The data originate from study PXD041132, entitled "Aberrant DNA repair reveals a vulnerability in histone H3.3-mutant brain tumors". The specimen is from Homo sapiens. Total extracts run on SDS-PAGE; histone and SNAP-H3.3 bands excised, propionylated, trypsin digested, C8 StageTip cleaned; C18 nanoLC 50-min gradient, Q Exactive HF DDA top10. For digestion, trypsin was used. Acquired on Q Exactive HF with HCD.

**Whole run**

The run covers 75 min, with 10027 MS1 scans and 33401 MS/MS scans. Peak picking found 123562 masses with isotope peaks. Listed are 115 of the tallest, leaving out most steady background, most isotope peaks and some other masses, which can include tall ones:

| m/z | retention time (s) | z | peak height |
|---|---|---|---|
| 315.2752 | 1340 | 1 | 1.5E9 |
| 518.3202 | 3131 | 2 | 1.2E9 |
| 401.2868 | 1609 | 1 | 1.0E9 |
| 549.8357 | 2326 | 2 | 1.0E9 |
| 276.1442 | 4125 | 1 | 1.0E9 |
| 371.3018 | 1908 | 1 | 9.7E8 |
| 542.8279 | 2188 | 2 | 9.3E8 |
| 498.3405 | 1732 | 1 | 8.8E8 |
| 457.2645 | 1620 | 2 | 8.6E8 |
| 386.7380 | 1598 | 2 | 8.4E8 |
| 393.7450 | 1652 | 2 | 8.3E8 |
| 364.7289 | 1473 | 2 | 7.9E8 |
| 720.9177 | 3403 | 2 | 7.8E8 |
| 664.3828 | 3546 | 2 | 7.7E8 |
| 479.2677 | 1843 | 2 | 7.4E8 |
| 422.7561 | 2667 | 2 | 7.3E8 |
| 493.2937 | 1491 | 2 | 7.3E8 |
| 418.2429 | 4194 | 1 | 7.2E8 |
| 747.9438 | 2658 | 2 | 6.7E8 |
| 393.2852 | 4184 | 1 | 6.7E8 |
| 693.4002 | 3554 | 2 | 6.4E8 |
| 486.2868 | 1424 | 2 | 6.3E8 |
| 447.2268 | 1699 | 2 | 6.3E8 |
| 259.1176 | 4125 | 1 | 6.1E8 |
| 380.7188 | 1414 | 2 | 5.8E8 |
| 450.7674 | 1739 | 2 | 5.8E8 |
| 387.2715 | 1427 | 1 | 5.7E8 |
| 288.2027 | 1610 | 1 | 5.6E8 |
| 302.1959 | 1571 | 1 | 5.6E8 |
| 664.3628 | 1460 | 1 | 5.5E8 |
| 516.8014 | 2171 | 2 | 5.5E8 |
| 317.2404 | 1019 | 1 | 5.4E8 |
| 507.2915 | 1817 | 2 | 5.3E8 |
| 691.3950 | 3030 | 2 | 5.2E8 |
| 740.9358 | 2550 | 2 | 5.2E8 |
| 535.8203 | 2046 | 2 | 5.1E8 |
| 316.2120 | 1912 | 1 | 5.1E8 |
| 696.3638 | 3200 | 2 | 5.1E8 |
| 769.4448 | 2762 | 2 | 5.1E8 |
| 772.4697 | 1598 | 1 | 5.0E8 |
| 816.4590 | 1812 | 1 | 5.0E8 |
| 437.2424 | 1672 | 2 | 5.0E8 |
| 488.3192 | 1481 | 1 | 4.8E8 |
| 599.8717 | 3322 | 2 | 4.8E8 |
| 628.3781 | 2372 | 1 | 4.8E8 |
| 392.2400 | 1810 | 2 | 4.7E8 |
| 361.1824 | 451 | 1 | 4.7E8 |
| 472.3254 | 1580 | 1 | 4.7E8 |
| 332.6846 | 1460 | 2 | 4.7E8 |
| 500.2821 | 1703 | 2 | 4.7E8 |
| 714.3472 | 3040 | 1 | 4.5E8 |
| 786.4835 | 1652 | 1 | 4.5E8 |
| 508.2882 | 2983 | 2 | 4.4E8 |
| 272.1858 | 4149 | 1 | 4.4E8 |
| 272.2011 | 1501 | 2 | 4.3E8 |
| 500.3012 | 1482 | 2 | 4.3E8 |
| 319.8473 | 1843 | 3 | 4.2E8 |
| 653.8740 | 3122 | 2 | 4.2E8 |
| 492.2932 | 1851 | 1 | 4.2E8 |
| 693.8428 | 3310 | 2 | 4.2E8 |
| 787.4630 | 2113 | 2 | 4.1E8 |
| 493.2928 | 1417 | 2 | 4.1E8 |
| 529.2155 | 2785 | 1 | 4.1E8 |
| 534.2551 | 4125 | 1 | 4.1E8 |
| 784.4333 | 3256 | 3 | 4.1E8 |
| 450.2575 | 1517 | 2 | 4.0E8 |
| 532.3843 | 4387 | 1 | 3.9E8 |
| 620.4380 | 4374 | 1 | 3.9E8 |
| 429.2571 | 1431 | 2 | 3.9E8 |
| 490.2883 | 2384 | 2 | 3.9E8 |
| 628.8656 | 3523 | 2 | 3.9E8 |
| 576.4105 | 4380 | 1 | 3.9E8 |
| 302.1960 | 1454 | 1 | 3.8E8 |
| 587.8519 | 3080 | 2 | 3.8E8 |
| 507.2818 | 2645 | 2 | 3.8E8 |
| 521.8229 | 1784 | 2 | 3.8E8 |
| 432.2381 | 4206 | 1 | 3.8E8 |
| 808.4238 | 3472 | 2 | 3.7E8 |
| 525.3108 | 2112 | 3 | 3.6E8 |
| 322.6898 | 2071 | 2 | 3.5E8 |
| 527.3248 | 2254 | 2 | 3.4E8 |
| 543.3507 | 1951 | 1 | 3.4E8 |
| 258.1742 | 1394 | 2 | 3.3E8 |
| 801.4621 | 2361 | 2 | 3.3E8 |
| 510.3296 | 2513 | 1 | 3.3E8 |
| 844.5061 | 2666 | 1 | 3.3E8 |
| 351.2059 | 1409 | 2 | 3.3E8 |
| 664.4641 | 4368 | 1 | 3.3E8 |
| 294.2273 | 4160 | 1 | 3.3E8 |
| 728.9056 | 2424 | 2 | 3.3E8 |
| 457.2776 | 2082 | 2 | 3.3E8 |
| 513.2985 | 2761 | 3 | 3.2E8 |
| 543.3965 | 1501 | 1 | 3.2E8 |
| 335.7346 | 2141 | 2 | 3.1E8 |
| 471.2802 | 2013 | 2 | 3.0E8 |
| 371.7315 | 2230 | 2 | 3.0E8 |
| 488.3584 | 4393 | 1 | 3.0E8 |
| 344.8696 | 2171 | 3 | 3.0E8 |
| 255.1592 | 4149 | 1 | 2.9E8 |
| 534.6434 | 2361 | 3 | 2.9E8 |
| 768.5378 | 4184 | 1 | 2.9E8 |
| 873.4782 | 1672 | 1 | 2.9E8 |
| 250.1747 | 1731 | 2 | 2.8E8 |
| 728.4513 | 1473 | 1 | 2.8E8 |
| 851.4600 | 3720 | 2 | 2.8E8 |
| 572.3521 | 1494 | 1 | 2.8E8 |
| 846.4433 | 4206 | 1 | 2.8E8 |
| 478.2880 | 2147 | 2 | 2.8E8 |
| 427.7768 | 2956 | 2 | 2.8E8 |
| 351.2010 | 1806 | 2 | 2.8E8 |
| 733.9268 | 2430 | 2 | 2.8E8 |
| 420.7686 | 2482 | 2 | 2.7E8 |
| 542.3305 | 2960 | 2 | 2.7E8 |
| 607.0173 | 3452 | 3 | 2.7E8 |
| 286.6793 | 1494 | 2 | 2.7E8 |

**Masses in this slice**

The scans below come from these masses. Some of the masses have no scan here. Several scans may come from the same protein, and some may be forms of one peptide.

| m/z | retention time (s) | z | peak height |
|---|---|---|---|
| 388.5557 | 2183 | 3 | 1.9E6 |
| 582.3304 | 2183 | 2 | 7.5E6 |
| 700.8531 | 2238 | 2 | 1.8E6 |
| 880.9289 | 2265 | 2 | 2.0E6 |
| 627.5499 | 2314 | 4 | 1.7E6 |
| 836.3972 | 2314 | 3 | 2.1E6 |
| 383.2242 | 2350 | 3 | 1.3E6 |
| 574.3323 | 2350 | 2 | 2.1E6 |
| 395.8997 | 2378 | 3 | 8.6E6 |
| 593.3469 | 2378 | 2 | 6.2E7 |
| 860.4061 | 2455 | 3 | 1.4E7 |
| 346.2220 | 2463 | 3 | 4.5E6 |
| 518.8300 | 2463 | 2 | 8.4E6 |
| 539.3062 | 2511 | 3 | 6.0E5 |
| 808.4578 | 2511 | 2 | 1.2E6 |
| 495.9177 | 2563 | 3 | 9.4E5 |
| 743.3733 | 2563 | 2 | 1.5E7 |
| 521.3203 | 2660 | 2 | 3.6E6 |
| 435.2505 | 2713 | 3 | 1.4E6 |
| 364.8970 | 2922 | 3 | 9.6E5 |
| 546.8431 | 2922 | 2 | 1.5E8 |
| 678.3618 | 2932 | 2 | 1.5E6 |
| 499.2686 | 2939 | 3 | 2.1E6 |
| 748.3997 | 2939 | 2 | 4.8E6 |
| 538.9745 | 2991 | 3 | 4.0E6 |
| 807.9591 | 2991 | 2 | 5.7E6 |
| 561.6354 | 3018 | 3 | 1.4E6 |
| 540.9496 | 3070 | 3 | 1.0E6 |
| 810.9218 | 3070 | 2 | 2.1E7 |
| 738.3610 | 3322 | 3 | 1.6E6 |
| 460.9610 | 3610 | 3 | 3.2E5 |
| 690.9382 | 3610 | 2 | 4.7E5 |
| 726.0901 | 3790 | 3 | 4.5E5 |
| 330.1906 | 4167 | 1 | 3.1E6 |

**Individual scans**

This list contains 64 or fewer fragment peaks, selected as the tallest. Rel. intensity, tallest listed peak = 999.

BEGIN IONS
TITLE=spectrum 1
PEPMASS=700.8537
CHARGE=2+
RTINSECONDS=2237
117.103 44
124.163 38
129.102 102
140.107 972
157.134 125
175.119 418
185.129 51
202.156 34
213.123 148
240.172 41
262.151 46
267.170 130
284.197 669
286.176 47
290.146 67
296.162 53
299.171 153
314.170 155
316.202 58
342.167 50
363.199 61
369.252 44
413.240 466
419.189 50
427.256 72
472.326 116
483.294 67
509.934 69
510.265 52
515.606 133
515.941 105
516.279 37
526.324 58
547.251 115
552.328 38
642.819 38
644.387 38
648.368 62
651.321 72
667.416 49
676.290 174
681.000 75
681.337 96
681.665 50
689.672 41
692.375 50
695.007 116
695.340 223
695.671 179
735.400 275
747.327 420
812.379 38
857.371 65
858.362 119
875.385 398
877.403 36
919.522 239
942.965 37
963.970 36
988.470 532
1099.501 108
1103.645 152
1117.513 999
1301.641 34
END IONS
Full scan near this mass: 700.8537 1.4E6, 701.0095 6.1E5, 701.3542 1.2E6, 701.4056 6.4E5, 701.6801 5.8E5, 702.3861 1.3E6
Explained peaks: 1117.513 [y9]; 284.197 [b2]; 988.470 [y8]; 413.240 [b3]; 747.327 [y6]; 175.119 [y1]; 875.385 [y7]; 676.290 [y5]; 314.170 [K(prop)E internal]; 267.170 [b2-NH3]; 858.362 [y7-NH3]; 547.251 [y4]; 1099.501 [y9-H2O]; 651.321 [y10²⁺]; 427.256 [K(prop)EL internal]; 290.146 [y2]; 857.371 [y7-H2O]; 526.324 [b4]; 296.162 [K(prop)E-H2O internal]; 419.189 [y3]; 286.176 [K(prop)E-CO internal]; 1301.641 [y10]
Peptide candidates:
#1 VK(prop)ELQAEQEDR, high, 90%
Protein: Vigilin (HDLBP, Q00341)

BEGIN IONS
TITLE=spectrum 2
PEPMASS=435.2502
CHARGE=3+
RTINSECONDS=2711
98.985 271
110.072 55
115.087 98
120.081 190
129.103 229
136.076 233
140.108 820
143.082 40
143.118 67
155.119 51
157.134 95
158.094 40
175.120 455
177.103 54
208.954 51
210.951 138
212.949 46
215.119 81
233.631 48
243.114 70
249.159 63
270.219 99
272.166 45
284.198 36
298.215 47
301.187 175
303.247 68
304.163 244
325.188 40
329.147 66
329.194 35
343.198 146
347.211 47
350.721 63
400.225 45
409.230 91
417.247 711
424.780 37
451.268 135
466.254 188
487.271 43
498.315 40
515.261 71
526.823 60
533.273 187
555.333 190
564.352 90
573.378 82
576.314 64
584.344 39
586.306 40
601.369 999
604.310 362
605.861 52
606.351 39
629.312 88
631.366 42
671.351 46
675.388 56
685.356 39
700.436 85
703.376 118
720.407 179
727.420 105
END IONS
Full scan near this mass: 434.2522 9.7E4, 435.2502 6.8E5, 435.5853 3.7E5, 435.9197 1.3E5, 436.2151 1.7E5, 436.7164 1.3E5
Explained peaks: 601.369 [y4]; 417.247 [y3]; 175.120 [y1]; 604.310 [b6]; 304.163 [y2]; 120.081 [Imm-F]; 533.273 [b5]; 301.187 [y4²⁺]; 703.376 [b7]; 270.219 [K(prop)L-CO internal]; 115.087 [AA-CO internal]; 700.436 [y5]; 515.261 [b5-H2O]; 329.147 [AADA internal]; 576.314 [a6]; 350.721 [y5²⁺]; 675.388 [a7]; 298.215 [K(prop)L internal]; 347.211 [b3]; 400.225 [y3-NH3]; 143.082 [AA internal]; 158.094 [y1-NH3]; 586.306 [b6-H2O]; 584.344 [y4-NH3]; 284.198 [VK(prop) internal]; 329.194 [b3-H2O]
Peptide candidates:
#1 KFAADAVK(prop)LER, high, 90%
Protein: Transaldolase (TALDO1, P37837)

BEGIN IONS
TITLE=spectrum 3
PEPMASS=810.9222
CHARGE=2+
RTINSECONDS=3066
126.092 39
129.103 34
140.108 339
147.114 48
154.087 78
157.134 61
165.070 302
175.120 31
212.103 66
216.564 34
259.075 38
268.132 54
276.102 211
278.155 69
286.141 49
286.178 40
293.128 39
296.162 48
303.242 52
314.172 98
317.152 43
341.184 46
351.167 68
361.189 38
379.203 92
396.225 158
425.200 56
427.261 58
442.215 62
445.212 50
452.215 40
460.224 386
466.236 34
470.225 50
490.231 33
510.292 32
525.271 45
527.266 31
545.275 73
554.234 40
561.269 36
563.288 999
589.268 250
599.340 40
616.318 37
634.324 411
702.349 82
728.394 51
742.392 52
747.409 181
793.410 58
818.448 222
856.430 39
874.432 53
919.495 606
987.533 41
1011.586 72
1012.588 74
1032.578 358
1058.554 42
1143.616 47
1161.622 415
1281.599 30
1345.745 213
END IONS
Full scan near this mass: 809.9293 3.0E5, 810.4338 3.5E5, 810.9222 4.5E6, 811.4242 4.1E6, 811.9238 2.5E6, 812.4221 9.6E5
Explained peaks: 563.288 [y5]; 919.495 [y9]; 1161.622 [y11]; 634.324 [y6]; 460.224 [b3]; 1032.578 [y10]; 589.268 [b4]; 818.448 [y8]; 1345.745 [y12]; 276.102 [b2]; 747.409 [y7]; 396.225 [b3-CH4SO]; 314.172 [K(prop)E internal]; 379.203 [y3]; 702.349 [b5]; 545.275 [y5-H2O]; 278.155 [y2]; 212.103 [b2-CH4SO]; 442.215 [b3-H2O]; 268.132 [PST-H2O internal]; 874.432 [b7]; 728.394 [y13-H2O²⁺]; 286.141 [PST internal]; 296.162 [K(prop)E-H2O internal]; 147.114 [y1]; 1143.616 [y11-H2O]; 525.271 [b4-CH4SO]; 1058.554 [b9]; 286.178 [ITA internal]; 856.430 [b7-H2O]; 259.075 [b2-NH3]; 361.189 [y3-H2O]; 616.318 [y6-H2O]; 561.269 [a4]; 129.103 [y1-H2O]; 466.236 [y4]
Peptide candidates:
#1 M(ox)QK(prop)EITALAPSTMK, high, 90%
Protein: Actin, cytoplasmic 2 (ACTG1, P63261) (or a close relative)

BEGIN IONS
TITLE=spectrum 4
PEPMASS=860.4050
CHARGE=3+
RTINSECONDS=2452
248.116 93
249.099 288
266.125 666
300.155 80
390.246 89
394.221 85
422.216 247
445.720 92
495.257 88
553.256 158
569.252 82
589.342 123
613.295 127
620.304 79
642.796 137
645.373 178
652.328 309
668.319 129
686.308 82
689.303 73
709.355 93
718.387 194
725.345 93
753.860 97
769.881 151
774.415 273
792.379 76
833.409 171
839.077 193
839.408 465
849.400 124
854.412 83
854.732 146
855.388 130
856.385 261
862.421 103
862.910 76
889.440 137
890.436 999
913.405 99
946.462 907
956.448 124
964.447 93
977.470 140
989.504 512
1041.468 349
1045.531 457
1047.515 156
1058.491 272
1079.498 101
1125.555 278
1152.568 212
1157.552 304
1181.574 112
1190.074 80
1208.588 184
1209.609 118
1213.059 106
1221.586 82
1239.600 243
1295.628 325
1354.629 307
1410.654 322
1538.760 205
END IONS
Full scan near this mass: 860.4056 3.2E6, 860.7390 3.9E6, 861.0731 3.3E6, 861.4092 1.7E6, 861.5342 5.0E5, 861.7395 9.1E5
Explained peaks: 890.436 [y8]; 266.125 [b2]; 989.504 [y9]; 839.408 [p-CH4SO³⁺ M+1]; 1041.468 [b10]; 1354.629 [y12]; 1157.552 [y21²⁺]; 249.099 [b2-NH3]; 1125.555 [y21-CH4SO²⁺]; 856.385 [b8]; 422.216 [b4]; 1239.600 [y11]; 1152.568 [y10]; 1538.760 [y13]; 718.387 [y6]; 839.077 [p-CH4SO³⁺]; 833.409 [y7]; 769.881 [y13²⁺]; 854.732 [p-NH3³⁺]; 977.470 [b10-CH4SO]; 668.319 [b6]; 613.295 [b11²⁺]; 956.448 [y17²⁺]; 589.342 [y5]; 1213.059 [y22-NH3²⁺]; 862.421 [y15²⁺]; 1079.498 [y19²⁺]; 913.405 [b9]; 725.345 [b7]; 248.116 [b2-H2O]; 445.720 [y8²⁺]; 390.246 [y3]; 495.257 [y9²⁺]; 394.221 [a4]; 854.412 [p-H2O³⁺]; 569.252 [b5]; 1221.586 [y22²⁺]; 300.155 [K(prop)D internal]; 620.304 [y11²⁺]
Peptide candidates:
#1 HQGVM(ox)VGMGQK(prop)DSYVGDEAQSKR, moderate, 65%
#2 HQGVMVGM(ox)GQK(prop)DSYVGDEAQSKR, very low, 25%
These differ only in where the modification sits.
Protein: Actin, cytoplasmic 2 (ACTG1, P63261) (or a close relative)

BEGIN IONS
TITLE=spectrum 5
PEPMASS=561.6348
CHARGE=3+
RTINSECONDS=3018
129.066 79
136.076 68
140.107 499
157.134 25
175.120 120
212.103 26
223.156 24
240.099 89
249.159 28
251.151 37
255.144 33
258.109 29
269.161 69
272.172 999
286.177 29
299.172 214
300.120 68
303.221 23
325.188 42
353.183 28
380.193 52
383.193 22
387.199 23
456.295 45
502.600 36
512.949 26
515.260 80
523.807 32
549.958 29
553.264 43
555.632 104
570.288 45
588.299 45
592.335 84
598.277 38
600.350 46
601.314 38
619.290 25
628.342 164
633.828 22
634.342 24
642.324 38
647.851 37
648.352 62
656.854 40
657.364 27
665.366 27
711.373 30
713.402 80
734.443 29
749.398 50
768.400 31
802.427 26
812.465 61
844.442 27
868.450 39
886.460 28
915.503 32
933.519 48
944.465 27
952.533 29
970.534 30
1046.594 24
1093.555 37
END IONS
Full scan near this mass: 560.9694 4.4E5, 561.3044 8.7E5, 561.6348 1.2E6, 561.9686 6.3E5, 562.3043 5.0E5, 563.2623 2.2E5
Explained peaks: 555.632 [p-H2O³⁺]; 240.099 [b2-H2O]; 592.335 [y9²⁺]; 713.402 [y11²⁺]; 269.161 [y2]; 648.352 [y5]; 749.398 [y6]; 933.519 [y7]; 656.854 [y10²⁺]; 642.324 [b10-H2O²⁺]; 647.851 [y10-H2O²⁺]; 251.151 [y2-H2O]; 915.503 [y7-H2O]; 523.807 [y8²⁺]; 258.109 [b2]; 353.183 [b3-H2O]; 619.290 [b5-H2O]; 1046.594 [y8]
Peptide candidates:
#1 EQLEHIK(prop)THELHL, high, 90%
Protein: Tyrosine-protein kinase CSK (CSK, P41240)

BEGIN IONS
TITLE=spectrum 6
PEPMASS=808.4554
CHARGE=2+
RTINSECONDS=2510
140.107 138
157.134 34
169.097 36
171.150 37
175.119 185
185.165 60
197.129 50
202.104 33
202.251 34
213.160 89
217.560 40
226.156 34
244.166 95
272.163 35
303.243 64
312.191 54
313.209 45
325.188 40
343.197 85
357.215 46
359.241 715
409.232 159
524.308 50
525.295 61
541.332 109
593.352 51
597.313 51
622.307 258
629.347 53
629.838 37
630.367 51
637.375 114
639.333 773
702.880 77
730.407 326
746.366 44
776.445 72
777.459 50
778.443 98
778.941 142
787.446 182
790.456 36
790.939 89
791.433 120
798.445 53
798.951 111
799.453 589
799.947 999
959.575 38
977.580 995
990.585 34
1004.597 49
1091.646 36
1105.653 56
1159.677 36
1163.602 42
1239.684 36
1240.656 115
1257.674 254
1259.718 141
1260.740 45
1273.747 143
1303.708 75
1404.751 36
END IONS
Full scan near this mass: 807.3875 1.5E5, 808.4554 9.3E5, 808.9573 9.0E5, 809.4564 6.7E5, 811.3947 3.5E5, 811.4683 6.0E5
Explained peaks: 799.947 [p-NH3²⁺]; 977.580 [y8]; 639.333 [b5]; 359.241 [y2]; 799.453 [p-H2O²⁺]; 730.407 [y12²⁺]; 622.307 [b5-NH3]; 1257.674 [b11]; 175.119 [y1]; 1240.656 [b11-NH3]; 1303.708 [y11]; 197.129 [PV internal]; 524.308 [b4]; 313.209 [b2]; 959.575 [y8-H2O]
Peptide candidates:
#1 RRPNDPVPIPDK(prop)R, high, 90%
Protein: Sin3 histone deacetylase corepressor complex component SDS3 (SUDS3, Q9H7L9)

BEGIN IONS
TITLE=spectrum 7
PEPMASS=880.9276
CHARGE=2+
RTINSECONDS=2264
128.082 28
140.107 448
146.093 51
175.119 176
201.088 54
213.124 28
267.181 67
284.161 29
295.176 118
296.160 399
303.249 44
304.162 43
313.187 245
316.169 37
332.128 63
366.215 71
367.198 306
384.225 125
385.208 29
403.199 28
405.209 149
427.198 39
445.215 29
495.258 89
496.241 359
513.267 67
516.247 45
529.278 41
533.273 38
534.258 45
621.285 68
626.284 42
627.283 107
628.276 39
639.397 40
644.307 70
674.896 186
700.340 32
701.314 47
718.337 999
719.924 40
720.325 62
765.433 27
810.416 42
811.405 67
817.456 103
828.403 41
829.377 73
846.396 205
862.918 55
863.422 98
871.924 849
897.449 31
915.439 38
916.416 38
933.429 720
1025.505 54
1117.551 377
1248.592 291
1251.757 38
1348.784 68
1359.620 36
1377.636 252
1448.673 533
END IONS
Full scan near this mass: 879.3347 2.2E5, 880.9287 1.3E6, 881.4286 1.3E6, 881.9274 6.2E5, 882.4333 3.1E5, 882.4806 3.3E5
Explained peaks: 718.337 [y6]; 871.924 [p-H2O²⁺]; 933.429 [y8]; 1448.673 [y12]; 296.160 [b2-NH3]; 1117.551 [y9]; 496.241 [b4-NH3]; 367.198 [b3-NH3]; 1248.592 [y10]; 1377.636 [y11]; 313.187 [b2]; 846.396 [y7]; 175.119 [y1]; 405.209 [y3]; 384.225 [b3]; 295.176 [b2-H2O]; 627.283 [b5-NH3]; 495.258 [b4-H2O]; 829.377 [y7-NH3]; 366.215 [b3-H2O]; 644.307 [b5]; 621.285 [y5]; 811.405 [b6-NH3]; 513.267 [b4]; 332.128 [AEM internal]; 1025.505 [b8-H2O]; 201.088 [AE internal]; 701.314 [y6-NH3]; 534.258 [y4]; 516.247 [y4-H2O]; 304.162 [y2]; 810.416 [b6-H2O]; 316.169 [MK(prop) internal]; 1359.620 [y11-H2O]; 897.449 [b7-H2O]; 445.215 [EMK(prop) internal]; 385.208 [K(prop)AE internal]; 403.199 [MK(prop)S internal]
Peptide candidates:
#1 QK(prop)AEMK(prop)SQPSETER, high, 90%
Protein: Integrin alpha-3 (ITGA3, P26006)

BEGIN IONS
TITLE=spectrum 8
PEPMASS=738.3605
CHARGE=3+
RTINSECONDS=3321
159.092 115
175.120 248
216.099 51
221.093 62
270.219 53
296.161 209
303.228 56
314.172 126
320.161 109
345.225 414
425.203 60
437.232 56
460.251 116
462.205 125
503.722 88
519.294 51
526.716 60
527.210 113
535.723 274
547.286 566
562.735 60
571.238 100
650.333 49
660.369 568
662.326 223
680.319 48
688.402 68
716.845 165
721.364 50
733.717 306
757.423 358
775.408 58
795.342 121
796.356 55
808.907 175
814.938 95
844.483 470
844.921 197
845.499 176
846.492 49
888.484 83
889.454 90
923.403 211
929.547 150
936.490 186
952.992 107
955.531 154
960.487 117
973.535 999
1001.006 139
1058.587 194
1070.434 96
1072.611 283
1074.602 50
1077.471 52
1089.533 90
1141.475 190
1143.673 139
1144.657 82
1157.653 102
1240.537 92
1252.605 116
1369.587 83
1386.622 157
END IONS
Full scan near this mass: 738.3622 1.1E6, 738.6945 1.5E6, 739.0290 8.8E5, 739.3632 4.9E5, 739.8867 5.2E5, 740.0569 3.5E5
Explained peaks: 973.535 [y8]; 660.369 [y6]; 547.286 [y5]; 844.483 [y7]; 345.225 [y3]; 1072.611 [y9]; 535.723 [b8²⁺]; 175.120 [y1]; 923.403 [b7]; 296.161 [EK(prop)-H2O internal]; 1141.475 [b9]; 955.531 [y8-H2O]; 314.172 [EK(prop) internal]; 462.205 [b7²⁺]; 795.342 [b6]; 460.251 [y4]; 159.092 [Imm-W]; 527.210 [b8-NH3²⁺]; 571.238 [b9²⁺]; 1070.434 [b8]; 1240.537 [b10]; 1369.587 [b11]; 526.716 [b8-H2O²⁺]; 562.735 [b9-NH3²⁺]; 437.232 [b3]; 1077.471 [b9-CH4SO]; 680.319 [b5]
Peptide candidates:
#1 WLHNEDQM(ox)AVEK(prop)LSDGIR, high, 90%
Protein: Transaldolase (TALDO1, P37837)

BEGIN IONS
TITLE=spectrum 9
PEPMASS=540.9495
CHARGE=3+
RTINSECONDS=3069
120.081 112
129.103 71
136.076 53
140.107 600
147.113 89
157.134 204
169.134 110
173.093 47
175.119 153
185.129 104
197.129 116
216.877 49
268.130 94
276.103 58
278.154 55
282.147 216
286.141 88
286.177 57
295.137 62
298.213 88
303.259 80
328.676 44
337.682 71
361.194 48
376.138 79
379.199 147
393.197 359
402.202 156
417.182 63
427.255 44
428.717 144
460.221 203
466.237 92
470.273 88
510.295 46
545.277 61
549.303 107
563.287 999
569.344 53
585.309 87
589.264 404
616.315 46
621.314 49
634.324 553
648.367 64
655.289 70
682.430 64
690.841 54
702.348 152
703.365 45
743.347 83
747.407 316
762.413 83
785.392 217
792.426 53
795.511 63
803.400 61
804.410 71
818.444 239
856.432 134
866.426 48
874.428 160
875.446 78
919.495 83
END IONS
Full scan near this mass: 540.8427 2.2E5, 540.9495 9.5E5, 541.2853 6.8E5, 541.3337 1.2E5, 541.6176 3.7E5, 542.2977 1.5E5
The same neutral mass as scan 3, in a different charge state and at about the same time. Shared peaks include scan 3's y2, y3, y4, y5, y6, y7, y8 and y9.
Explained peaks: 563.287 [y5]; 634.324 [y6]; 589.264 [b4]; 393.197 [b6-H2O²⁺]; 747.407 [y7]; 818.444 [y8]; 785.392 [b6-H2O]; 282.147 [y5²⁺]; 157.134 [AL-CO internal]; 460.221 [b3]; 874.428 [b7]; 402.202 [b6²⁺]; 702.348 [b5]; 379.199 [y3]; 428.717 [b7-H2O²⁺]; 856.432 [b7-H2O]; 185.129 [AL internal]; 268.130 [PST-H2O internal]; 466.237 [y4]; 147.113 [y1]; 286.141 [PST internal]; 919.495 [y9]; 129.103 [y1-H2O]; 417.182 [PSTM internal]; 295.137 [b4²⁺]; 803.400 [b6]; 545.277 [y5-H2O]; 276.103 [b2]; 286.177 [ITA internal]; 278.154 [y2]; 361.194 [y3-H2O]; 173.093 [TA internal]; 616.315 [y6-H2O]; 427.255 [K(prop)EI internal]
Peptide candidates:
#1 M(ox)QK(prop)EITALAPSTMK, high, 90%
Protein: Actin, cytoplasmic 2 (ACTG1, P63261) (or a close relative)

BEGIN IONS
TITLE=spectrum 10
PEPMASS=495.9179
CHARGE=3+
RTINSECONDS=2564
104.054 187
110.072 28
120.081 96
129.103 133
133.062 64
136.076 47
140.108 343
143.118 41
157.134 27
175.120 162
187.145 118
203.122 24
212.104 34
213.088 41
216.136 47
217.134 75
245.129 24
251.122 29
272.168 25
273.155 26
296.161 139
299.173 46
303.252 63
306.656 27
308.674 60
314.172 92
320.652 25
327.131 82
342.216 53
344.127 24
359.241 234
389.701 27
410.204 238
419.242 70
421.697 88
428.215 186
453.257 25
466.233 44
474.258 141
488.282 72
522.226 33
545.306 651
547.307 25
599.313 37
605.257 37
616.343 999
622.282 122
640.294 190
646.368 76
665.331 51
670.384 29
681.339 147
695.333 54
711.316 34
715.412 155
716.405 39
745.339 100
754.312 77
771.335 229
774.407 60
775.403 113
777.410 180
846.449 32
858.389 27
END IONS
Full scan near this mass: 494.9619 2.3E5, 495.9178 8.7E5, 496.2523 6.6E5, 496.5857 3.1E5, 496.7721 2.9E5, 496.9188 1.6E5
Explained peaks: 616.343 [y5]; 545.306 [y4]; 410.204 [b3-H2O]; 359.241 [y2]; 771.335 [b6]; 640.294 [b5]; 104.054 [Imm-M]; 428.215 [b3]; 175.120 [y1]; 715.412 [y6]; 296.161 [b2-H2O]; 622.282 [b5-H2O]; 314.172 [b2]; 327.131 [NPD internal]; 754.312 [b6-NH3]; 488.282 [y3]; 308.674 [y5²⁺]; 342.216 [y2-NH3]; 299.173 [K(prop)N internal]; 213.088 [PD internal]; 599.313 [y5-NH3]; 212.104 [NP internal]; 846.449 [y7]; 273.155 [y4²⁺]; 320.652 [b5²⁺]; 344.127 [PDM internal]
Peptide candidates:
#1 EK(prop)NPDMVAGEK(prop)R, high, 85%
Protein: Eukaryotic translation initiation factor 2 subunit 2 (EIF2S2, P20042)

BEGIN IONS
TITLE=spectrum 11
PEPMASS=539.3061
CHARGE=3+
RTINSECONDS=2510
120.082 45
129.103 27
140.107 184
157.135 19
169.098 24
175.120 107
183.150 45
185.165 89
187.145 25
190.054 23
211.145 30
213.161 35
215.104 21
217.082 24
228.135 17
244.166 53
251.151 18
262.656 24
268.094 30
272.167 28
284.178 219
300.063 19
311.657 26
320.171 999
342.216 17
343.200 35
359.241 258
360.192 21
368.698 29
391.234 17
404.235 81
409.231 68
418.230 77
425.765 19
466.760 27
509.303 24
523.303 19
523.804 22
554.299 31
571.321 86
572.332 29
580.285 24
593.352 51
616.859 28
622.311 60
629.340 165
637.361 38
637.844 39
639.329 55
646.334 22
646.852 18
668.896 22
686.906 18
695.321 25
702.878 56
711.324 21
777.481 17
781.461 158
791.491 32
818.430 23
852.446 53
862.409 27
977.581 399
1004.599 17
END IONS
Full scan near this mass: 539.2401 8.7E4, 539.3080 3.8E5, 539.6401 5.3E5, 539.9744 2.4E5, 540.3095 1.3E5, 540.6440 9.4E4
The same neutral mass as scan 6, in a different charge state and at about the same time. The peaks in common include that scan's b5, y1, y2 and y8.
Explained peaks: 320.171 [b5²⁺]; 977.581 [y8]; 359.241 [y2]; 629.340 [b11²⁺]; 781.461 [y6]; 175.120 [y1]; 571.321 [y4]; 418.230 [b7²⁺]; 409.231 [b7-H2O²⁺]; 622.311 [b5-NH3]; 639.329 [b5]; 183.150 [PI-CO internal]; 554.299 [y4-NH3]; 211.145 [PI internal]; 368.698 [b6²⁺]; 466.760 [b8²⁺]; 311.657 [b5-NH3²⁺]; 262.656 [b4²⁺]; 818.430 [b7-NH3]; 523.804 [b9²⁺ M+1]; 523.303 [b9²⁺]; 391.234 [y6²⁺]; 342.216 [y2-NH3]
Peptide candidates:
#1 RRPNDPVPIPDK(prop)R, high, 90%
Protein: Sin3 histone deacetylase corepressor complex component SDS3 (SUDS3, Q9H7L9)

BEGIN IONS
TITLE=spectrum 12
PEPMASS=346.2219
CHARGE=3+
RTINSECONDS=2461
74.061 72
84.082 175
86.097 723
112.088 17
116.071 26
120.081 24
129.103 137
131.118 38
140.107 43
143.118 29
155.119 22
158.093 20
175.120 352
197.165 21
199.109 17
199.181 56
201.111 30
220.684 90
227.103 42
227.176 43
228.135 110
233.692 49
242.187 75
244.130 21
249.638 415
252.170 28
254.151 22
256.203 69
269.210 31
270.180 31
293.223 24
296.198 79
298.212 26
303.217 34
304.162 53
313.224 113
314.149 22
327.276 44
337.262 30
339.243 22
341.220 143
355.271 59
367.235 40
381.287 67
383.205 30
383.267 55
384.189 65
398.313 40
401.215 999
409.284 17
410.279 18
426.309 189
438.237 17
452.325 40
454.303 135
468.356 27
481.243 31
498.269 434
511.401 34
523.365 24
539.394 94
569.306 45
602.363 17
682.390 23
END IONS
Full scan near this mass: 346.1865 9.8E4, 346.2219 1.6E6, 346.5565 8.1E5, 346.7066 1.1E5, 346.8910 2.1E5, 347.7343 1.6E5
Explained peaks: 401.215 [y3]; 86.097 [Imm-L/I]; 498.269 [y4]; 249.638 [y4²⁺]; 175.120 [y1]; 426.309 [KIIA internal]; 84.082 [Imm-K-NH3]; 228.135 [y6³⁺]; 539.394 [b5]; 242.187 [b2]; 384.189 [y3-NH3]; 355.271 [b3]; 199.181 [II-CO internal]; 304.162 [y2]; 569.306 [y5]; 327.276 [a3]; 227.176 [II internal]; 227.103 [PE internal]; 511.401 [a5]; 481.243 [y4-NH3]; 201.111 [y3²⁺]; 337.262 [b3-H2O]; 383.205 [y3-H2O]; 468.356 [b4]; 298.212 [IIA internal]; 682.390 [y6]; 158.093 [y1-NH3]; 199.109 [PE-CO internal]; 112.088 [Imm-R-NH3]
Peptide candidates:
#1 IKIIAPPER, very high, 99%
Protein: Actin, cytoplasmic 2 (ACTG1, P63261) (or a close relative)

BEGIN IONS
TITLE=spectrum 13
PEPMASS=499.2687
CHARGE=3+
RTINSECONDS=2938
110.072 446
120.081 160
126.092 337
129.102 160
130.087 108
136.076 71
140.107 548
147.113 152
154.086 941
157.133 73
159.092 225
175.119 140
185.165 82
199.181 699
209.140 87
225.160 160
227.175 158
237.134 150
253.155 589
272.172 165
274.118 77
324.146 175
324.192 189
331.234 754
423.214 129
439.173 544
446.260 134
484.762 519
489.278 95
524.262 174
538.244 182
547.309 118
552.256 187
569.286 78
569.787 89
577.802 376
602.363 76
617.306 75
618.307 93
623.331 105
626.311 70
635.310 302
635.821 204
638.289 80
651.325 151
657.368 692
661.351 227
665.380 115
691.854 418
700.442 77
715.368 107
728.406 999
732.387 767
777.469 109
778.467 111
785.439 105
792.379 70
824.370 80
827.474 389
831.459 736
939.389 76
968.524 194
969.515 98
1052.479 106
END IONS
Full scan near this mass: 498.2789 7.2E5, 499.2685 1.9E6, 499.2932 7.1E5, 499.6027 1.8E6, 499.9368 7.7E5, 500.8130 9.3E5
Explained peaks: 732.387 [y6]; 331.234 [y2]; 831.459 [y7]; 199.181 [a2]; 439.173 [DWH internal]; 484.762 [y8²⁺]; 110.072 [Imm-H]; 691.854 [y11²⁺]; 577.802 [y9²⁺]; 635.310 [y10²⁺]; 661.351 [y5]; 159.092 [Imm-W]; 968.524 [y8]; 324.192 [b3-H2O]; 552.256 [LDWH internal]; 538.244 [DWHV internal]; 324.146 [WH internal]; 129.102 [y1-H2O]; 227.175 [b2]; 147.113 [y1]; 237.134 [HV internal]; 446.260 [y3]; 423.214 [WHV internal]; 547.309 [y4]; 130.087 [y1-NH3]; 715.368 [y6-NH3]; 569.787 [y9-NH3²⁺ M+1]; 209.140 [HV-CO internal]; 569.286 [y9-NH3²⁺]; 626.311 [y10-H2O²⁺]
Peptide candidates:
#1 ILDWHVANTDK(prop)K, high, 90%
Protein: Transaldolase (TALDO1, P37837)

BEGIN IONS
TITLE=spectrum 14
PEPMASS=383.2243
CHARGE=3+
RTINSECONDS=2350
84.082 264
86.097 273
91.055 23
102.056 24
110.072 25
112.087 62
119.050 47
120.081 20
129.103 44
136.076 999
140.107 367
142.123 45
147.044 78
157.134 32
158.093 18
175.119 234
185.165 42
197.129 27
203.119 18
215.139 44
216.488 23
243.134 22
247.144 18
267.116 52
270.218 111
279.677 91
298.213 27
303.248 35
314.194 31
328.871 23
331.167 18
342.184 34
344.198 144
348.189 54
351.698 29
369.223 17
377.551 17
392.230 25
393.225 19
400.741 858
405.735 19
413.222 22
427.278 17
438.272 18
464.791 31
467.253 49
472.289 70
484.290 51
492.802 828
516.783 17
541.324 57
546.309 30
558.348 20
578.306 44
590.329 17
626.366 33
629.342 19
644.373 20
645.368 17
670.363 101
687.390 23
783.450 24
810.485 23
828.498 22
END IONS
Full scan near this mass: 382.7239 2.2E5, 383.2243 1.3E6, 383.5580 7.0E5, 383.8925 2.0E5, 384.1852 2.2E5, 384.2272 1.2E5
Explained peaks: 136.076 [Imm-Y]; 400.741 [y6²⁺]; 492.802 [y7²⁺]; 86.097 [Imm-L/I]; 175.119 [y1]; 344.198 [y5²⁺]; 270.218 [K(prop)I-CO internal]; 670.363 [y5-NH3]; 279.677 [y4²⁺]; 112.087 [Imm-R-NH3]; 541.324 [y4-NH3]; 348.189 [b2]; 484.290 [y7-NH3²⁺]; 215.139 [IE-CO internal]; 314.194 [y2-NH3]; 298.213 [K(prop)I internal]; 392.230 [y6-NH3²⁺]; 102.056 [Imm-E]; 783.450 [y6-NH3]; 328.871 [y7³⁺]; 687.390 [y5]; 243.134 [IE internal]; 558.348 [y4]; 331.167 [b2-NH3]; 158.093 [y1-NH3]; 377.551 [p-NH3³⁺]; 427.278 [y3-NH3]
Peptide candidates:
#1 YK(prop)IENIRR, high, 90%
Protein: Ubiquitin carboxyl-terminal hydrolase isozyme L5 (UCHL5, Q9Y5K5)

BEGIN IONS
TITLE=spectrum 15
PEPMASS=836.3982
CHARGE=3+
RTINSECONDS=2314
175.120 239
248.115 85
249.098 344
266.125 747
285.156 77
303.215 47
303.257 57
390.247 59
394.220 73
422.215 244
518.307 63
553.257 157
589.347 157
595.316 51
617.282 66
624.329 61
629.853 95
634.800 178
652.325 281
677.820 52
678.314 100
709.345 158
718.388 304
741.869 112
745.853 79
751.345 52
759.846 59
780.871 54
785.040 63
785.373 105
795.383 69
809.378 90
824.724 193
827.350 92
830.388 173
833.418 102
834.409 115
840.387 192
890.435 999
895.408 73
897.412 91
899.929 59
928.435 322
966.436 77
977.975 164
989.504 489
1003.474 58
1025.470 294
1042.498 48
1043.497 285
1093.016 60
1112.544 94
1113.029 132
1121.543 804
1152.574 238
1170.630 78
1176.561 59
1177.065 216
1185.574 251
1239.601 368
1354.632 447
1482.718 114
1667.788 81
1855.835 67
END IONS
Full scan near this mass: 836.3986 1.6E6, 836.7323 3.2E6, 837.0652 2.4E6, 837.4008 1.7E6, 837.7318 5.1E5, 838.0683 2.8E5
Explained peaks: 890.435 [y8]; 1121.543 [y21²⁺]; 266.125 [b2]; 989.504 [y9]; 1354.632 [y12]; 1239.601 [y11]; 249.098 [b2-NH3]; 928.435 [y17²⁺]; 718.388 [y6]; 1025.470 [b10]; 1043.497 [y19²⁺]; 652.325 [b6]; 1185.574 [y22²⁺]; 422.215 [b4]; 175.120 [y1]; 1152.574 [y10]; 1177.065 [y22-NH3²⁺]; 840.387 [b8]; 634.800 [b12²⁺]; 830.388 [p-H2O³⁺]; 977.975 [y18²⁺]; 709.345 [b7]; 553.257 [b5]; 589.347 [y5]; 1113.029 [y21-NH3²⁺]; 834.409 [y15²⁺]; 1482.718 [y13]; 741.869 [y13²⁺]; 833.418 [y7]; 678.314 [b13²⁺]; 1112.544 [y21-H2O²⁺]; 897.412 [b9]; 809.378 [b15²⁺]; 248.115 [b2-H2O]; 1667.788 [y15]; 285.156 [QGV internal]; 895.408 [b17²⁺]; 394.220 [a4]; 518.307 [y4]; 624.329 [a6]; 1093.016 [y20²⁺]; 899.929 [y16²⁺]; 390.247 [y3]; 1176.561 [y22-H2O²⁺]; 759.846 [b14²⁺]; 751.345 [b14-NH3²⁺]; 677.820 [y12²⁺]; 303.215 [y2]
Peptide candidates:
#1 HQGVMVGMGQKDSYVGDEAQSKR, very high, 99%
Protein: Actin, cytoplasmic 2 (ACTG1, P63261) (or a close relative)

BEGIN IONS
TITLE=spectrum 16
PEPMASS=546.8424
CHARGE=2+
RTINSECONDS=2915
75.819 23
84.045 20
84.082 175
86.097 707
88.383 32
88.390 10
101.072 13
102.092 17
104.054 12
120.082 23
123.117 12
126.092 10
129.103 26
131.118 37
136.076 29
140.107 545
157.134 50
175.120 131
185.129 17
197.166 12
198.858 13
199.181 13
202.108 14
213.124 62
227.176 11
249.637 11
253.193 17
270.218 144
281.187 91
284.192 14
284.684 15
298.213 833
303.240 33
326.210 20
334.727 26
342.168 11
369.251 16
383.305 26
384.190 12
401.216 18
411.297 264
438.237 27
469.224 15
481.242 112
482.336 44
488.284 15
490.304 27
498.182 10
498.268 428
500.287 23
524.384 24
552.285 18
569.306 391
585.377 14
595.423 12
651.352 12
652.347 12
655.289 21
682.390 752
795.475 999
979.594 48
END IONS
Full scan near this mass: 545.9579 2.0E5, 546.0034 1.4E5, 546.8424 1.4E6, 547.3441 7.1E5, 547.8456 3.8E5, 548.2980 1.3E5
Against scan 12, this peptide measures about 56.03 Da heavier. The peaks in common include scan 12's y1, y3, y4, y4²⁺, y5 and y6. Moved by the same mass: scan 12's b2 to 298.213, b3 to 411.297, b4 to 524.384, b5 to 595.423.
Explained peaks: 795.475 [y7]; 298.213 [b2]; 682.390 [y6]; 86.097 [Imm-L/I]; 498.268 [y4]; 569.306 [y5]; 411.297 [b3]; 270.218 [a2]; 175.120 [y1]; 481.242 [y4-NH3]; 281.187 [b2-NH3]; 157.134 [IA-CO internal]; 979.594 [y8]; 482.336 [K(prop)IIA internal]; 490.304 [y8²⁺]; 383.305 [a3]; 524.384 [b4]; 84.045 [Imm-E-H2O]; 401.216 [y3]; 185.129 [IA internal]; 199.181 [II-CO internal]; 384.190 [y3-NH3]; 595.423 [b5]; 249.637 [y4²⁺]; 227.176 [II internal]
Peptide candidates:
#1 IK(prop)IIAPPER, high, 90%
Protein: Actin, cytoplasmic 2 (ACTG1, P63261) (or a close relative)

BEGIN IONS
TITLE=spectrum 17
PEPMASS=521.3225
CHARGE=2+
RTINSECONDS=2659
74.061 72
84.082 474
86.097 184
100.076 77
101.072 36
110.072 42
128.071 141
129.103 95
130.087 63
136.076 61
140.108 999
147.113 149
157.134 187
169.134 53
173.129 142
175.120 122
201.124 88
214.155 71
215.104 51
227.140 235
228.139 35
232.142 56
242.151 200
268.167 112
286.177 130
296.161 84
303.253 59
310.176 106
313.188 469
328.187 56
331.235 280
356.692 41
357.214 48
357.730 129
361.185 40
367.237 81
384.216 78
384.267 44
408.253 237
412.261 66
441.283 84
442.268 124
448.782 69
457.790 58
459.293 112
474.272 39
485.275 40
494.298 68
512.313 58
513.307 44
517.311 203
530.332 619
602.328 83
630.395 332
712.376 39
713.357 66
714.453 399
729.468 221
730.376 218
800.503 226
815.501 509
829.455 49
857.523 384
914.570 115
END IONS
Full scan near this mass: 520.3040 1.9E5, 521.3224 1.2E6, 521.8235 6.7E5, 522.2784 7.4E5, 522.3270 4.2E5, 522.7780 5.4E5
Explained peaks: 313.188 [b3]; 857.523 [y8]; 630.395 [y5]; 800.503 [y7]; 729.468 [y6]; 517.311 [y4]; 242.151 [b2]; 157.134 [a1]; 86.097 [Imm-L/I]; 442.268 [VITQ internal]; 175.120 [y1]; 296.161 [b3-NH3]; 74.061 [Imm-T]; 214.155 [a2]; 412.261 [b4]; 101.072 [Imm-Q]
Peptide candidates:
#1 K(prop)GAVITQIR, high, 90%
Protein: Vigilin (HDLBP, Q00341)

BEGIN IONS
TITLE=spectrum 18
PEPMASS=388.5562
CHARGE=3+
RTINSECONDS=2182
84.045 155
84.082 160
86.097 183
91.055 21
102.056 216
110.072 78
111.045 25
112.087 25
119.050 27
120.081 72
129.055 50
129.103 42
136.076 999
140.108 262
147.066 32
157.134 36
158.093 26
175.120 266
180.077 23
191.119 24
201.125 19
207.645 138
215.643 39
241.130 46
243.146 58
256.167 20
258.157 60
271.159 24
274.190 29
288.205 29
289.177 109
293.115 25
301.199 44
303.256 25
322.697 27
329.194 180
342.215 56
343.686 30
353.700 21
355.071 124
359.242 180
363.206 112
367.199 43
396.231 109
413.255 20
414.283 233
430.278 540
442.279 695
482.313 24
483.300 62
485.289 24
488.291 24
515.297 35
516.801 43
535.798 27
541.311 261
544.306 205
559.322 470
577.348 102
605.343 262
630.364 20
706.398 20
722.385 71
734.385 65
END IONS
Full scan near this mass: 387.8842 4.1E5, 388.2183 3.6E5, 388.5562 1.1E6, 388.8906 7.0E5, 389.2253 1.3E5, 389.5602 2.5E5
Explained peaks: 136.076 [Imm-Y]; 442.279 [b4]; 430.278 [y3]; 559.322 [y4]; 175.120 [y1]; 605.343 [b5]; 541.311 [y4-H2O]; 414.283 [a4]; 102.056 [Imm-E]; 86.097 [Imm-L/I]; 359.242 [y2]; 329.194 [b3]; 84.045 [Imm-E-H2O]; 577.348 [a5]; 722.385 [y5]; 734.385 [b6]; 258.157 [b2]; 342.215 [y2-NH3]; 241.130 [b2-NH3]; 301.199 [a3]; 215.643 [y3²⁺]; 158.093 [y1-NH3]; 112.087 [Imm-R-NH3]; 293.115 [YE internal]; 271.159 [y4-H2O²⁺]; 256.167 [AK(prop) internal]; 413.255 [y3-NH3]
Peptide candidates:
#1 TRALYEAK(prop)R, high, 90%
Protein: Integrin alpha-3 (ITGA3, P26006)

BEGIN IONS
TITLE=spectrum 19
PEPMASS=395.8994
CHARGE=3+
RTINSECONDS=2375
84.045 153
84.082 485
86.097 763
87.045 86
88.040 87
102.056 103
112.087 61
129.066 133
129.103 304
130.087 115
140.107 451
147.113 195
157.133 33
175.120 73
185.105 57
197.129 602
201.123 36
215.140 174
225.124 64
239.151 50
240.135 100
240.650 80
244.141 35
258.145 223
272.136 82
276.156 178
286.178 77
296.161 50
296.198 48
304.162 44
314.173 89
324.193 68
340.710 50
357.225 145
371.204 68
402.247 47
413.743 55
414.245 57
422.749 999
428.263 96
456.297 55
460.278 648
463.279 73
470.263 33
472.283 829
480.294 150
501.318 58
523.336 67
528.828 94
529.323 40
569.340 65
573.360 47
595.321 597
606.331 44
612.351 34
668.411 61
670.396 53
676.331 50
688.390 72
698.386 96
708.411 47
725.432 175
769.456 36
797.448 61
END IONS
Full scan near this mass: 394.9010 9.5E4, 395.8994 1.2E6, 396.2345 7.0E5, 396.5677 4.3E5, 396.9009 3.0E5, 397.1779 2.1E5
Explained peaks: 422.749 [y6²⁺]; 472.283 [y7²⁺]; 86.097 [Imm-L/I]; 460.278 [y3]; 595.321 [b5-H2O]; 84.082 [Imm-K-NH3]; 129.103 [y1-H2O]; 258.145 [y2-H2O]; 147.113 [y1]; 276.156 [y2]; 215.140 [a2]; 84.045 [Imm-E-H2O]; 480.294 [b4-H2O]; 130.087 [y1-NH3]; 102.056 [a1]; 528.828 [y8²⁺]; 314.173 [K(prop)E internal]; 88.040 [Imm-D]; 272.136 [RD internal]; 240.650 [b4-H2O²⁺]; 286.178 [K(prop)E-CO internal]; 463.279 [y7-H2O²⁺]; 688.390 [y5]; 324.193 [b3-H2O]; 371.204 [VRD internal]; 569.340 [RDIK(prop) internal]; 225.124 [b2-H2O]; 112.087 [Imm-R-NH3]; 414.245 [y6-H2O²⁺ M+1]; 413.743 [y6-H2O²⁺]; 296.161 [K(prop)E-H2O internal]; 708.411 [b6-H2O]; 573.360 [y4]; 244.141 [RD-CO internal]
Peptide candidates:
#1 EIVRDIK(prop)EK, high, 90%
Protein: Actin, cytoplasmic 2 (ACTG1, P63261) (or a close relative)

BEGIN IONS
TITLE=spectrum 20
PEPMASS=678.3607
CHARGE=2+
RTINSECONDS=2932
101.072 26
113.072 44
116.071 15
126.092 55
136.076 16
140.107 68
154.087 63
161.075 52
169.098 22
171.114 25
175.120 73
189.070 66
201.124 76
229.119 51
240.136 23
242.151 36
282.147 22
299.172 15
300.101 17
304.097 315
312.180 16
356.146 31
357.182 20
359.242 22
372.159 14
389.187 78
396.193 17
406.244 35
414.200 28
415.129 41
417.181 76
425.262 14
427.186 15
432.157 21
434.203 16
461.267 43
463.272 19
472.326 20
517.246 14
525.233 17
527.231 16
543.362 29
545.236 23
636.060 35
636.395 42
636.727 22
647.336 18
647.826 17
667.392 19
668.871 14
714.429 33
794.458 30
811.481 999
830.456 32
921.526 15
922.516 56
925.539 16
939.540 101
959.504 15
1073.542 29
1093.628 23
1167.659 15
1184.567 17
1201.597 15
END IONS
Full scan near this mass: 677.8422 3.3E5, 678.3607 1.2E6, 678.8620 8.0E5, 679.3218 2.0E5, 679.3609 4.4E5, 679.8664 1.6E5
Explained peaks: 811.481 [y7]; 304.097 [b3]; 939.540 [y8]; 389.187 [a4]; 417.181 [b4]; 201.124 [DL-CO internal]; 175.120 [y1]; 189.070 [b2]; 922.516 [y8-NH3]; 161.075 [a2]; 229.119 [DL internal]; 242.151 [LQ internal]; 406.244 [y7²⁺]; 714.429 [y6]; 794.458 [y7-NH3]; 543.362 [y4]; 101.072 [Imm-Q]; 545.236 [b5]; 359.242 [y2]; 472.326 [y3]; 527.231 [b5-H2O]; 1167.659 [y10]; 299.172 [NAL internal]; 517.246 [a5]
Peptide candidates:
#1 GMDLQPGNALK(prop)R, high, 90%
Protein: Leucine-rich repeat-containing protein 47 (LRRC47, Q8N1G4)

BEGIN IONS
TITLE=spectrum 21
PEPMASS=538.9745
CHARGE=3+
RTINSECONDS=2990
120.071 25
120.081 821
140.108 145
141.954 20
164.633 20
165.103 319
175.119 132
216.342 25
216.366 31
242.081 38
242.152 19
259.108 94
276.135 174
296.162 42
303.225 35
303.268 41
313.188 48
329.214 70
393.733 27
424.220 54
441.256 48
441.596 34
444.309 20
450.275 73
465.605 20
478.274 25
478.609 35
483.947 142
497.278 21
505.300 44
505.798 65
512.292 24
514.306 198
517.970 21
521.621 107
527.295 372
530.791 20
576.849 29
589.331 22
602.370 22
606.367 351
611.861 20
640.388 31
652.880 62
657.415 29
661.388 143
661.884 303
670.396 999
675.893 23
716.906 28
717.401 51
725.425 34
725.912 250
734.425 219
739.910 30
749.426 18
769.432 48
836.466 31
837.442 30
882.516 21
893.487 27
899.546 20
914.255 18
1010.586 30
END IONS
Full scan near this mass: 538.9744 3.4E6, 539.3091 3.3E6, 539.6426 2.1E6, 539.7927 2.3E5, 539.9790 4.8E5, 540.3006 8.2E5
Explained peaks: 670.396 [y10²⁺]; 120.081 [Imm-F]; 606.367 [y9²⁺]; 661.884 [y10-NH3²⁺]; 725.912 [y11-NH3²⁺]; 734.425 [y11²⁺]; 514.306 [y8²⁺]; 276.135 [b2]; 661.388 [y10-H2O²⁺]; 175.119 [y1]; 259.108 [b2-NH3]; 450.275 [y7²⁺]; 329.214 [y5²⁺]; 313.188 [QK(prop) internal]; 769.432 [y6-NH3]; 505.300 [y8-H2O²⁺]; 725.425 [y11-H2O²⁺]; 640.388 [y5-NH3]; 1010.586 [y8-NH3]; 657.415 [y5]; 393.733 [y6²⁺]; 882.516 [y7-NH3]; 899.546 [y7]; 444.309 [y3]; 242.152 [QI internal]
Peptide candidates:
#1 FQQK(prop)QIENVLRR, high, 90%
Protein: Eukaryotic translation initiation factor 2 subunit 2 (EIF2S2, P20042)

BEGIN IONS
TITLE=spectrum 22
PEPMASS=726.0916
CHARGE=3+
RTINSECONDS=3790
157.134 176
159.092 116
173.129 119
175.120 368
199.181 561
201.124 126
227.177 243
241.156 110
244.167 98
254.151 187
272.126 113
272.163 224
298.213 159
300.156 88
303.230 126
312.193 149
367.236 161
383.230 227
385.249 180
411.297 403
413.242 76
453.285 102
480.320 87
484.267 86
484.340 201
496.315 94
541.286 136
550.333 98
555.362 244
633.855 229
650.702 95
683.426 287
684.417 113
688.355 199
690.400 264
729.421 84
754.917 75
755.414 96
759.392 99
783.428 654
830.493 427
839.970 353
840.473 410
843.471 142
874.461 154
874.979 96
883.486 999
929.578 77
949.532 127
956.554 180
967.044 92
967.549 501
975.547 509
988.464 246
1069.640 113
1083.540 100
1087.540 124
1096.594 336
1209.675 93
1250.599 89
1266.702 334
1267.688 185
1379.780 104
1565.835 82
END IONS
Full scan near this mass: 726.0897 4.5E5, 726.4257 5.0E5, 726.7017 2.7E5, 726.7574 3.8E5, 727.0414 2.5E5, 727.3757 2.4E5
Explained peaks: 883.486 [y16²⁺]; 783.428 [y14²⁺]; 199.181 [a2]; 975.547 [y17²⁺]; 967.549 [y8]; 830.493 [y7]; 840.473 [y15²⁺ M+1]; 411.297 [b3]; 175.120 [y1]; 839.970 [y15²⁺]; 1096.594 [y9]; 1266.702 [y11]; 683.426 [y6]; 690.400 [y12²⁺]; 555.362 [y5]; 227.177 [b2]; 633.855 [y11²⁺]; 272.163 [K(prop)S internal]; 254.151 [K(prop)S-H2O internal]; 298.213 [LK(prop) internal]; 201.124 [SL internal]; 173.129 [SL-CO internal]; 241.156 [b4-NH3²⁺]; 1379.780 [y12]; 244.167 [K(prop)S-CO internal]; 755.414 [y13²⁺ M+1]; 874.979 [y16-NH3²⁺]; 650.702 [y17³⁺]; 1209.675 [y10]; 967.044 [y17-NH3²⁺]; 300.156 [LGE internal]; 480.320 [b4-H2O]; 1565.835 [y14]; 413.242 [LGEL internal]; 754.917 [y13²⁺]
Peptide candidates:
#1 ILK(prop)SLGELGLEHFQAPLVR, high, 90%
Protein: Opioid growth factor receptor (OGFR, Q9NZT2)

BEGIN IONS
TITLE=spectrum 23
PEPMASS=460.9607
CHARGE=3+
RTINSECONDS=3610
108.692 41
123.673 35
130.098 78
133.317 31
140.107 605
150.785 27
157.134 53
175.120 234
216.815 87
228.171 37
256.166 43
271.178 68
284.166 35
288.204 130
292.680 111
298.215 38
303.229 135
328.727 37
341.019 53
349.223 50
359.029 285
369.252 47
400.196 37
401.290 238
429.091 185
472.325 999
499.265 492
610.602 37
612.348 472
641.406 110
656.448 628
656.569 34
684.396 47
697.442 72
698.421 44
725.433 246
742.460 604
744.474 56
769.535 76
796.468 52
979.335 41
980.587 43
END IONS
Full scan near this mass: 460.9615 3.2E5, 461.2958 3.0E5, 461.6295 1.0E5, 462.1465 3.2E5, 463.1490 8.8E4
Explained peaks: 472.325 [y4]; 656.448 [y5]; 499.265 [b5]; 612.348 [b6]; 725.433 [b7]; 401.290 [y3]; 175.120 [y1]; 288.204 [y2]; 641.406 [y11²⁺]; 769.535 [y6]; 697.442 [a7]; 271.178 [y2-NH3]; 369.252 [LK(prop)A internal]; 256.166 [K(prop)A internal]; 980.587 [b9]; 298.215 [LK(prop) internal]; 328.727 [y5²⁺]; 400.196 [GRAD internal]; 228.171 [K(prop)A-CO internal]
Peptide candidates:
#1 VGRADILK(prop)ALIR, high, 90%
Protein: Ankyrin repeat and SOCS box protein 1 (ASB1, Q9Y576)

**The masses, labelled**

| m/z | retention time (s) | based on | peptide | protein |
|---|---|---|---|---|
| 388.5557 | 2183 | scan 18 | TRALYEAK(prop)R | ITGA3 |
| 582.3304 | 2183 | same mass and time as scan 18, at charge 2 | TRALYEAK(prop)R | ITGA3 |
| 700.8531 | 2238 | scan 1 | VK(prop)ELQAEQEDR | HDLBP |
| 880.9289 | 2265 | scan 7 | QK(prop)AEMK(prop)SQPSETER | ITGA3 |
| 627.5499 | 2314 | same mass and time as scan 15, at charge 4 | HQGVMVGMGQKDSYVGDEAQSKR | ACTG1 (or a close relative) |
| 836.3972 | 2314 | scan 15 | HQGVMVGMGQKDSYVGDEAQSKR | ACTG1 (or a close relative) |
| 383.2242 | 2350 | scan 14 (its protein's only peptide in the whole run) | YK(prop)IENIRR | UCHL5 (rests on one peptide) |
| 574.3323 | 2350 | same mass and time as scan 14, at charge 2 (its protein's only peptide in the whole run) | YK(prop)IENIRR | UCHL5 (rests on one peptide) |
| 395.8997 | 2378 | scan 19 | EIVRDIK(prop)EK | ACTG1 (or a close relative) |
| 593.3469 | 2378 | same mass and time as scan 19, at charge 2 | EIVRDIK(prop)EK | ACTG1 (or a close relative) |
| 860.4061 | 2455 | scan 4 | HQGVM(ox)VGMGQK(prop)DSYVGDEAQSKR (site uncertain) | ACTG1 (or a close relative) |
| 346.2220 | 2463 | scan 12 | IKIIAPPER | ACTG1 (or a close relative) |
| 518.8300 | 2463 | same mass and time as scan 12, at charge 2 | IKIIAPPER | ACTG1 (or a close relative) |
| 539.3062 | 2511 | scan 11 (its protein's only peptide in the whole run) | RRPNDPVPIPDK(prop)R | SUDS3 (rests on one peptide) |
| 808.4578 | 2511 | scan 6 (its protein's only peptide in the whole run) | RRPNDPVPIPDK(prop)R | SUDS3 (rests on one peptide) |
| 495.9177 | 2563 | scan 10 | EK(prop)NPDMVAGEK(prop)R | EIF2S2 |
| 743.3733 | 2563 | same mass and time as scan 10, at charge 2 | EK(prop)NPDMVAGEK(prop)R | EIF2S2 |
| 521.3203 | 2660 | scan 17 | K(prop)GAVITQIR | HDLBP |
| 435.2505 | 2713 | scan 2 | KFAADAVK(prop)LER | TALDO1 |
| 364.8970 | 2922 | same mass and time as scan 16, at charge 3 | IK(prop)IIAPPER | ACTG1 (or a close relative) |
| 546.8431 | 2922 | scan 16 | IK(prop)IIAPPER | ACTG1 (or a close relative) |
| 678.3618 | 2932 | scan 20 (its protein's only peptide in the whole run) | GMDLQPGNALK(prop)R | LRRC47 (rests on one peptide) |
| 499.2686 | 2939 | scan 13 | ILDWHVANTDK(prop)K | TALDO1 |
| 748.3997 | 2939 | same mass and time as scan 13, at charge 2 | ILDWHVANTDK(prop)K | TALDO1 |
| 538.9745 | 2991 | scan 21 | FQQK(prop)QIENVLRR | EIF2S2 |
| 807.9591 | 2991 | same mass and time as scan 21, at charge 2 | FQQK(prop)QIENVLRR | EIF2S2 |
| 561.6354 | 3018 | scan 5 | EQLEHIK(prop)THELHL | CSK |
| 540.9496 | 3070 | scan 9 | M(ox)QK(prop)EITALAPSTMK | ACTG1 (or a close relative) |
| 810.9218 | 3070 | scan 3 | M(ox)QK(prop)EITALAPSTMK | ACTG1 (or a close relative) |
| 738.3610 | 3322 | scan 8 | WLHNEDQM(ox)AVEK(prop)LSDGIR | TALDO1 |
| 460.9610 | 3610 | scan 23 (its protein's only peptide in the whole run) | VGRADILK(prop)ALIR | ASB1 (rests on one peptide) |
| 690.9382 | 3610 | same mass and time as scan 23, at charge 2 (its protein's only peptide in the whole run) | VGRADILK(prop)ALIR | ASB1 (rests on one peptide) |
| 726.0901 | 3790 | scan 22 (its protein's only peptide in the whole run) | ILK(prop)SLGELGLEHFQAPLVR | OGFR (rests on one peptide) |
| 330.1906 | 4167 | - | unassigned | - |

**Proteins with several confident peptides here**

- Scans 1 and 17: 2 peptides of Vigilin (HDLBP, Q00341). These scans cover residues 1038-1048 and 1071-1079 of its 1268 residues.
- Scans 2, 8 and 13: 3 peptides of Transaldolase (TALDO1, P37837). These scans cover residues 193-204 and 296-324 of its 337 residues.
- Scans 3, 4, 9, 12, 15, 16 and 19: 4 peptides of Actin, cytoplasmic 2 (ACTG1, P63261). These scans cover residues 40-62, 207-215 and 313-335 of its 375 residues. Each could also come from a close relative.
- Scans 7 and 18: 2 peptides of Integrin alpha-3 (ITGA3, P26006). These scans cover residues 1024-1046 of its 1051 residues.
- Scans 10 and 21: 2 peptides of Eukaryotic translation initiation factor 2 subunit 2 (EIF2S2, P20042). These scans cover residues 189-200 and 262-273 of its 333 residues.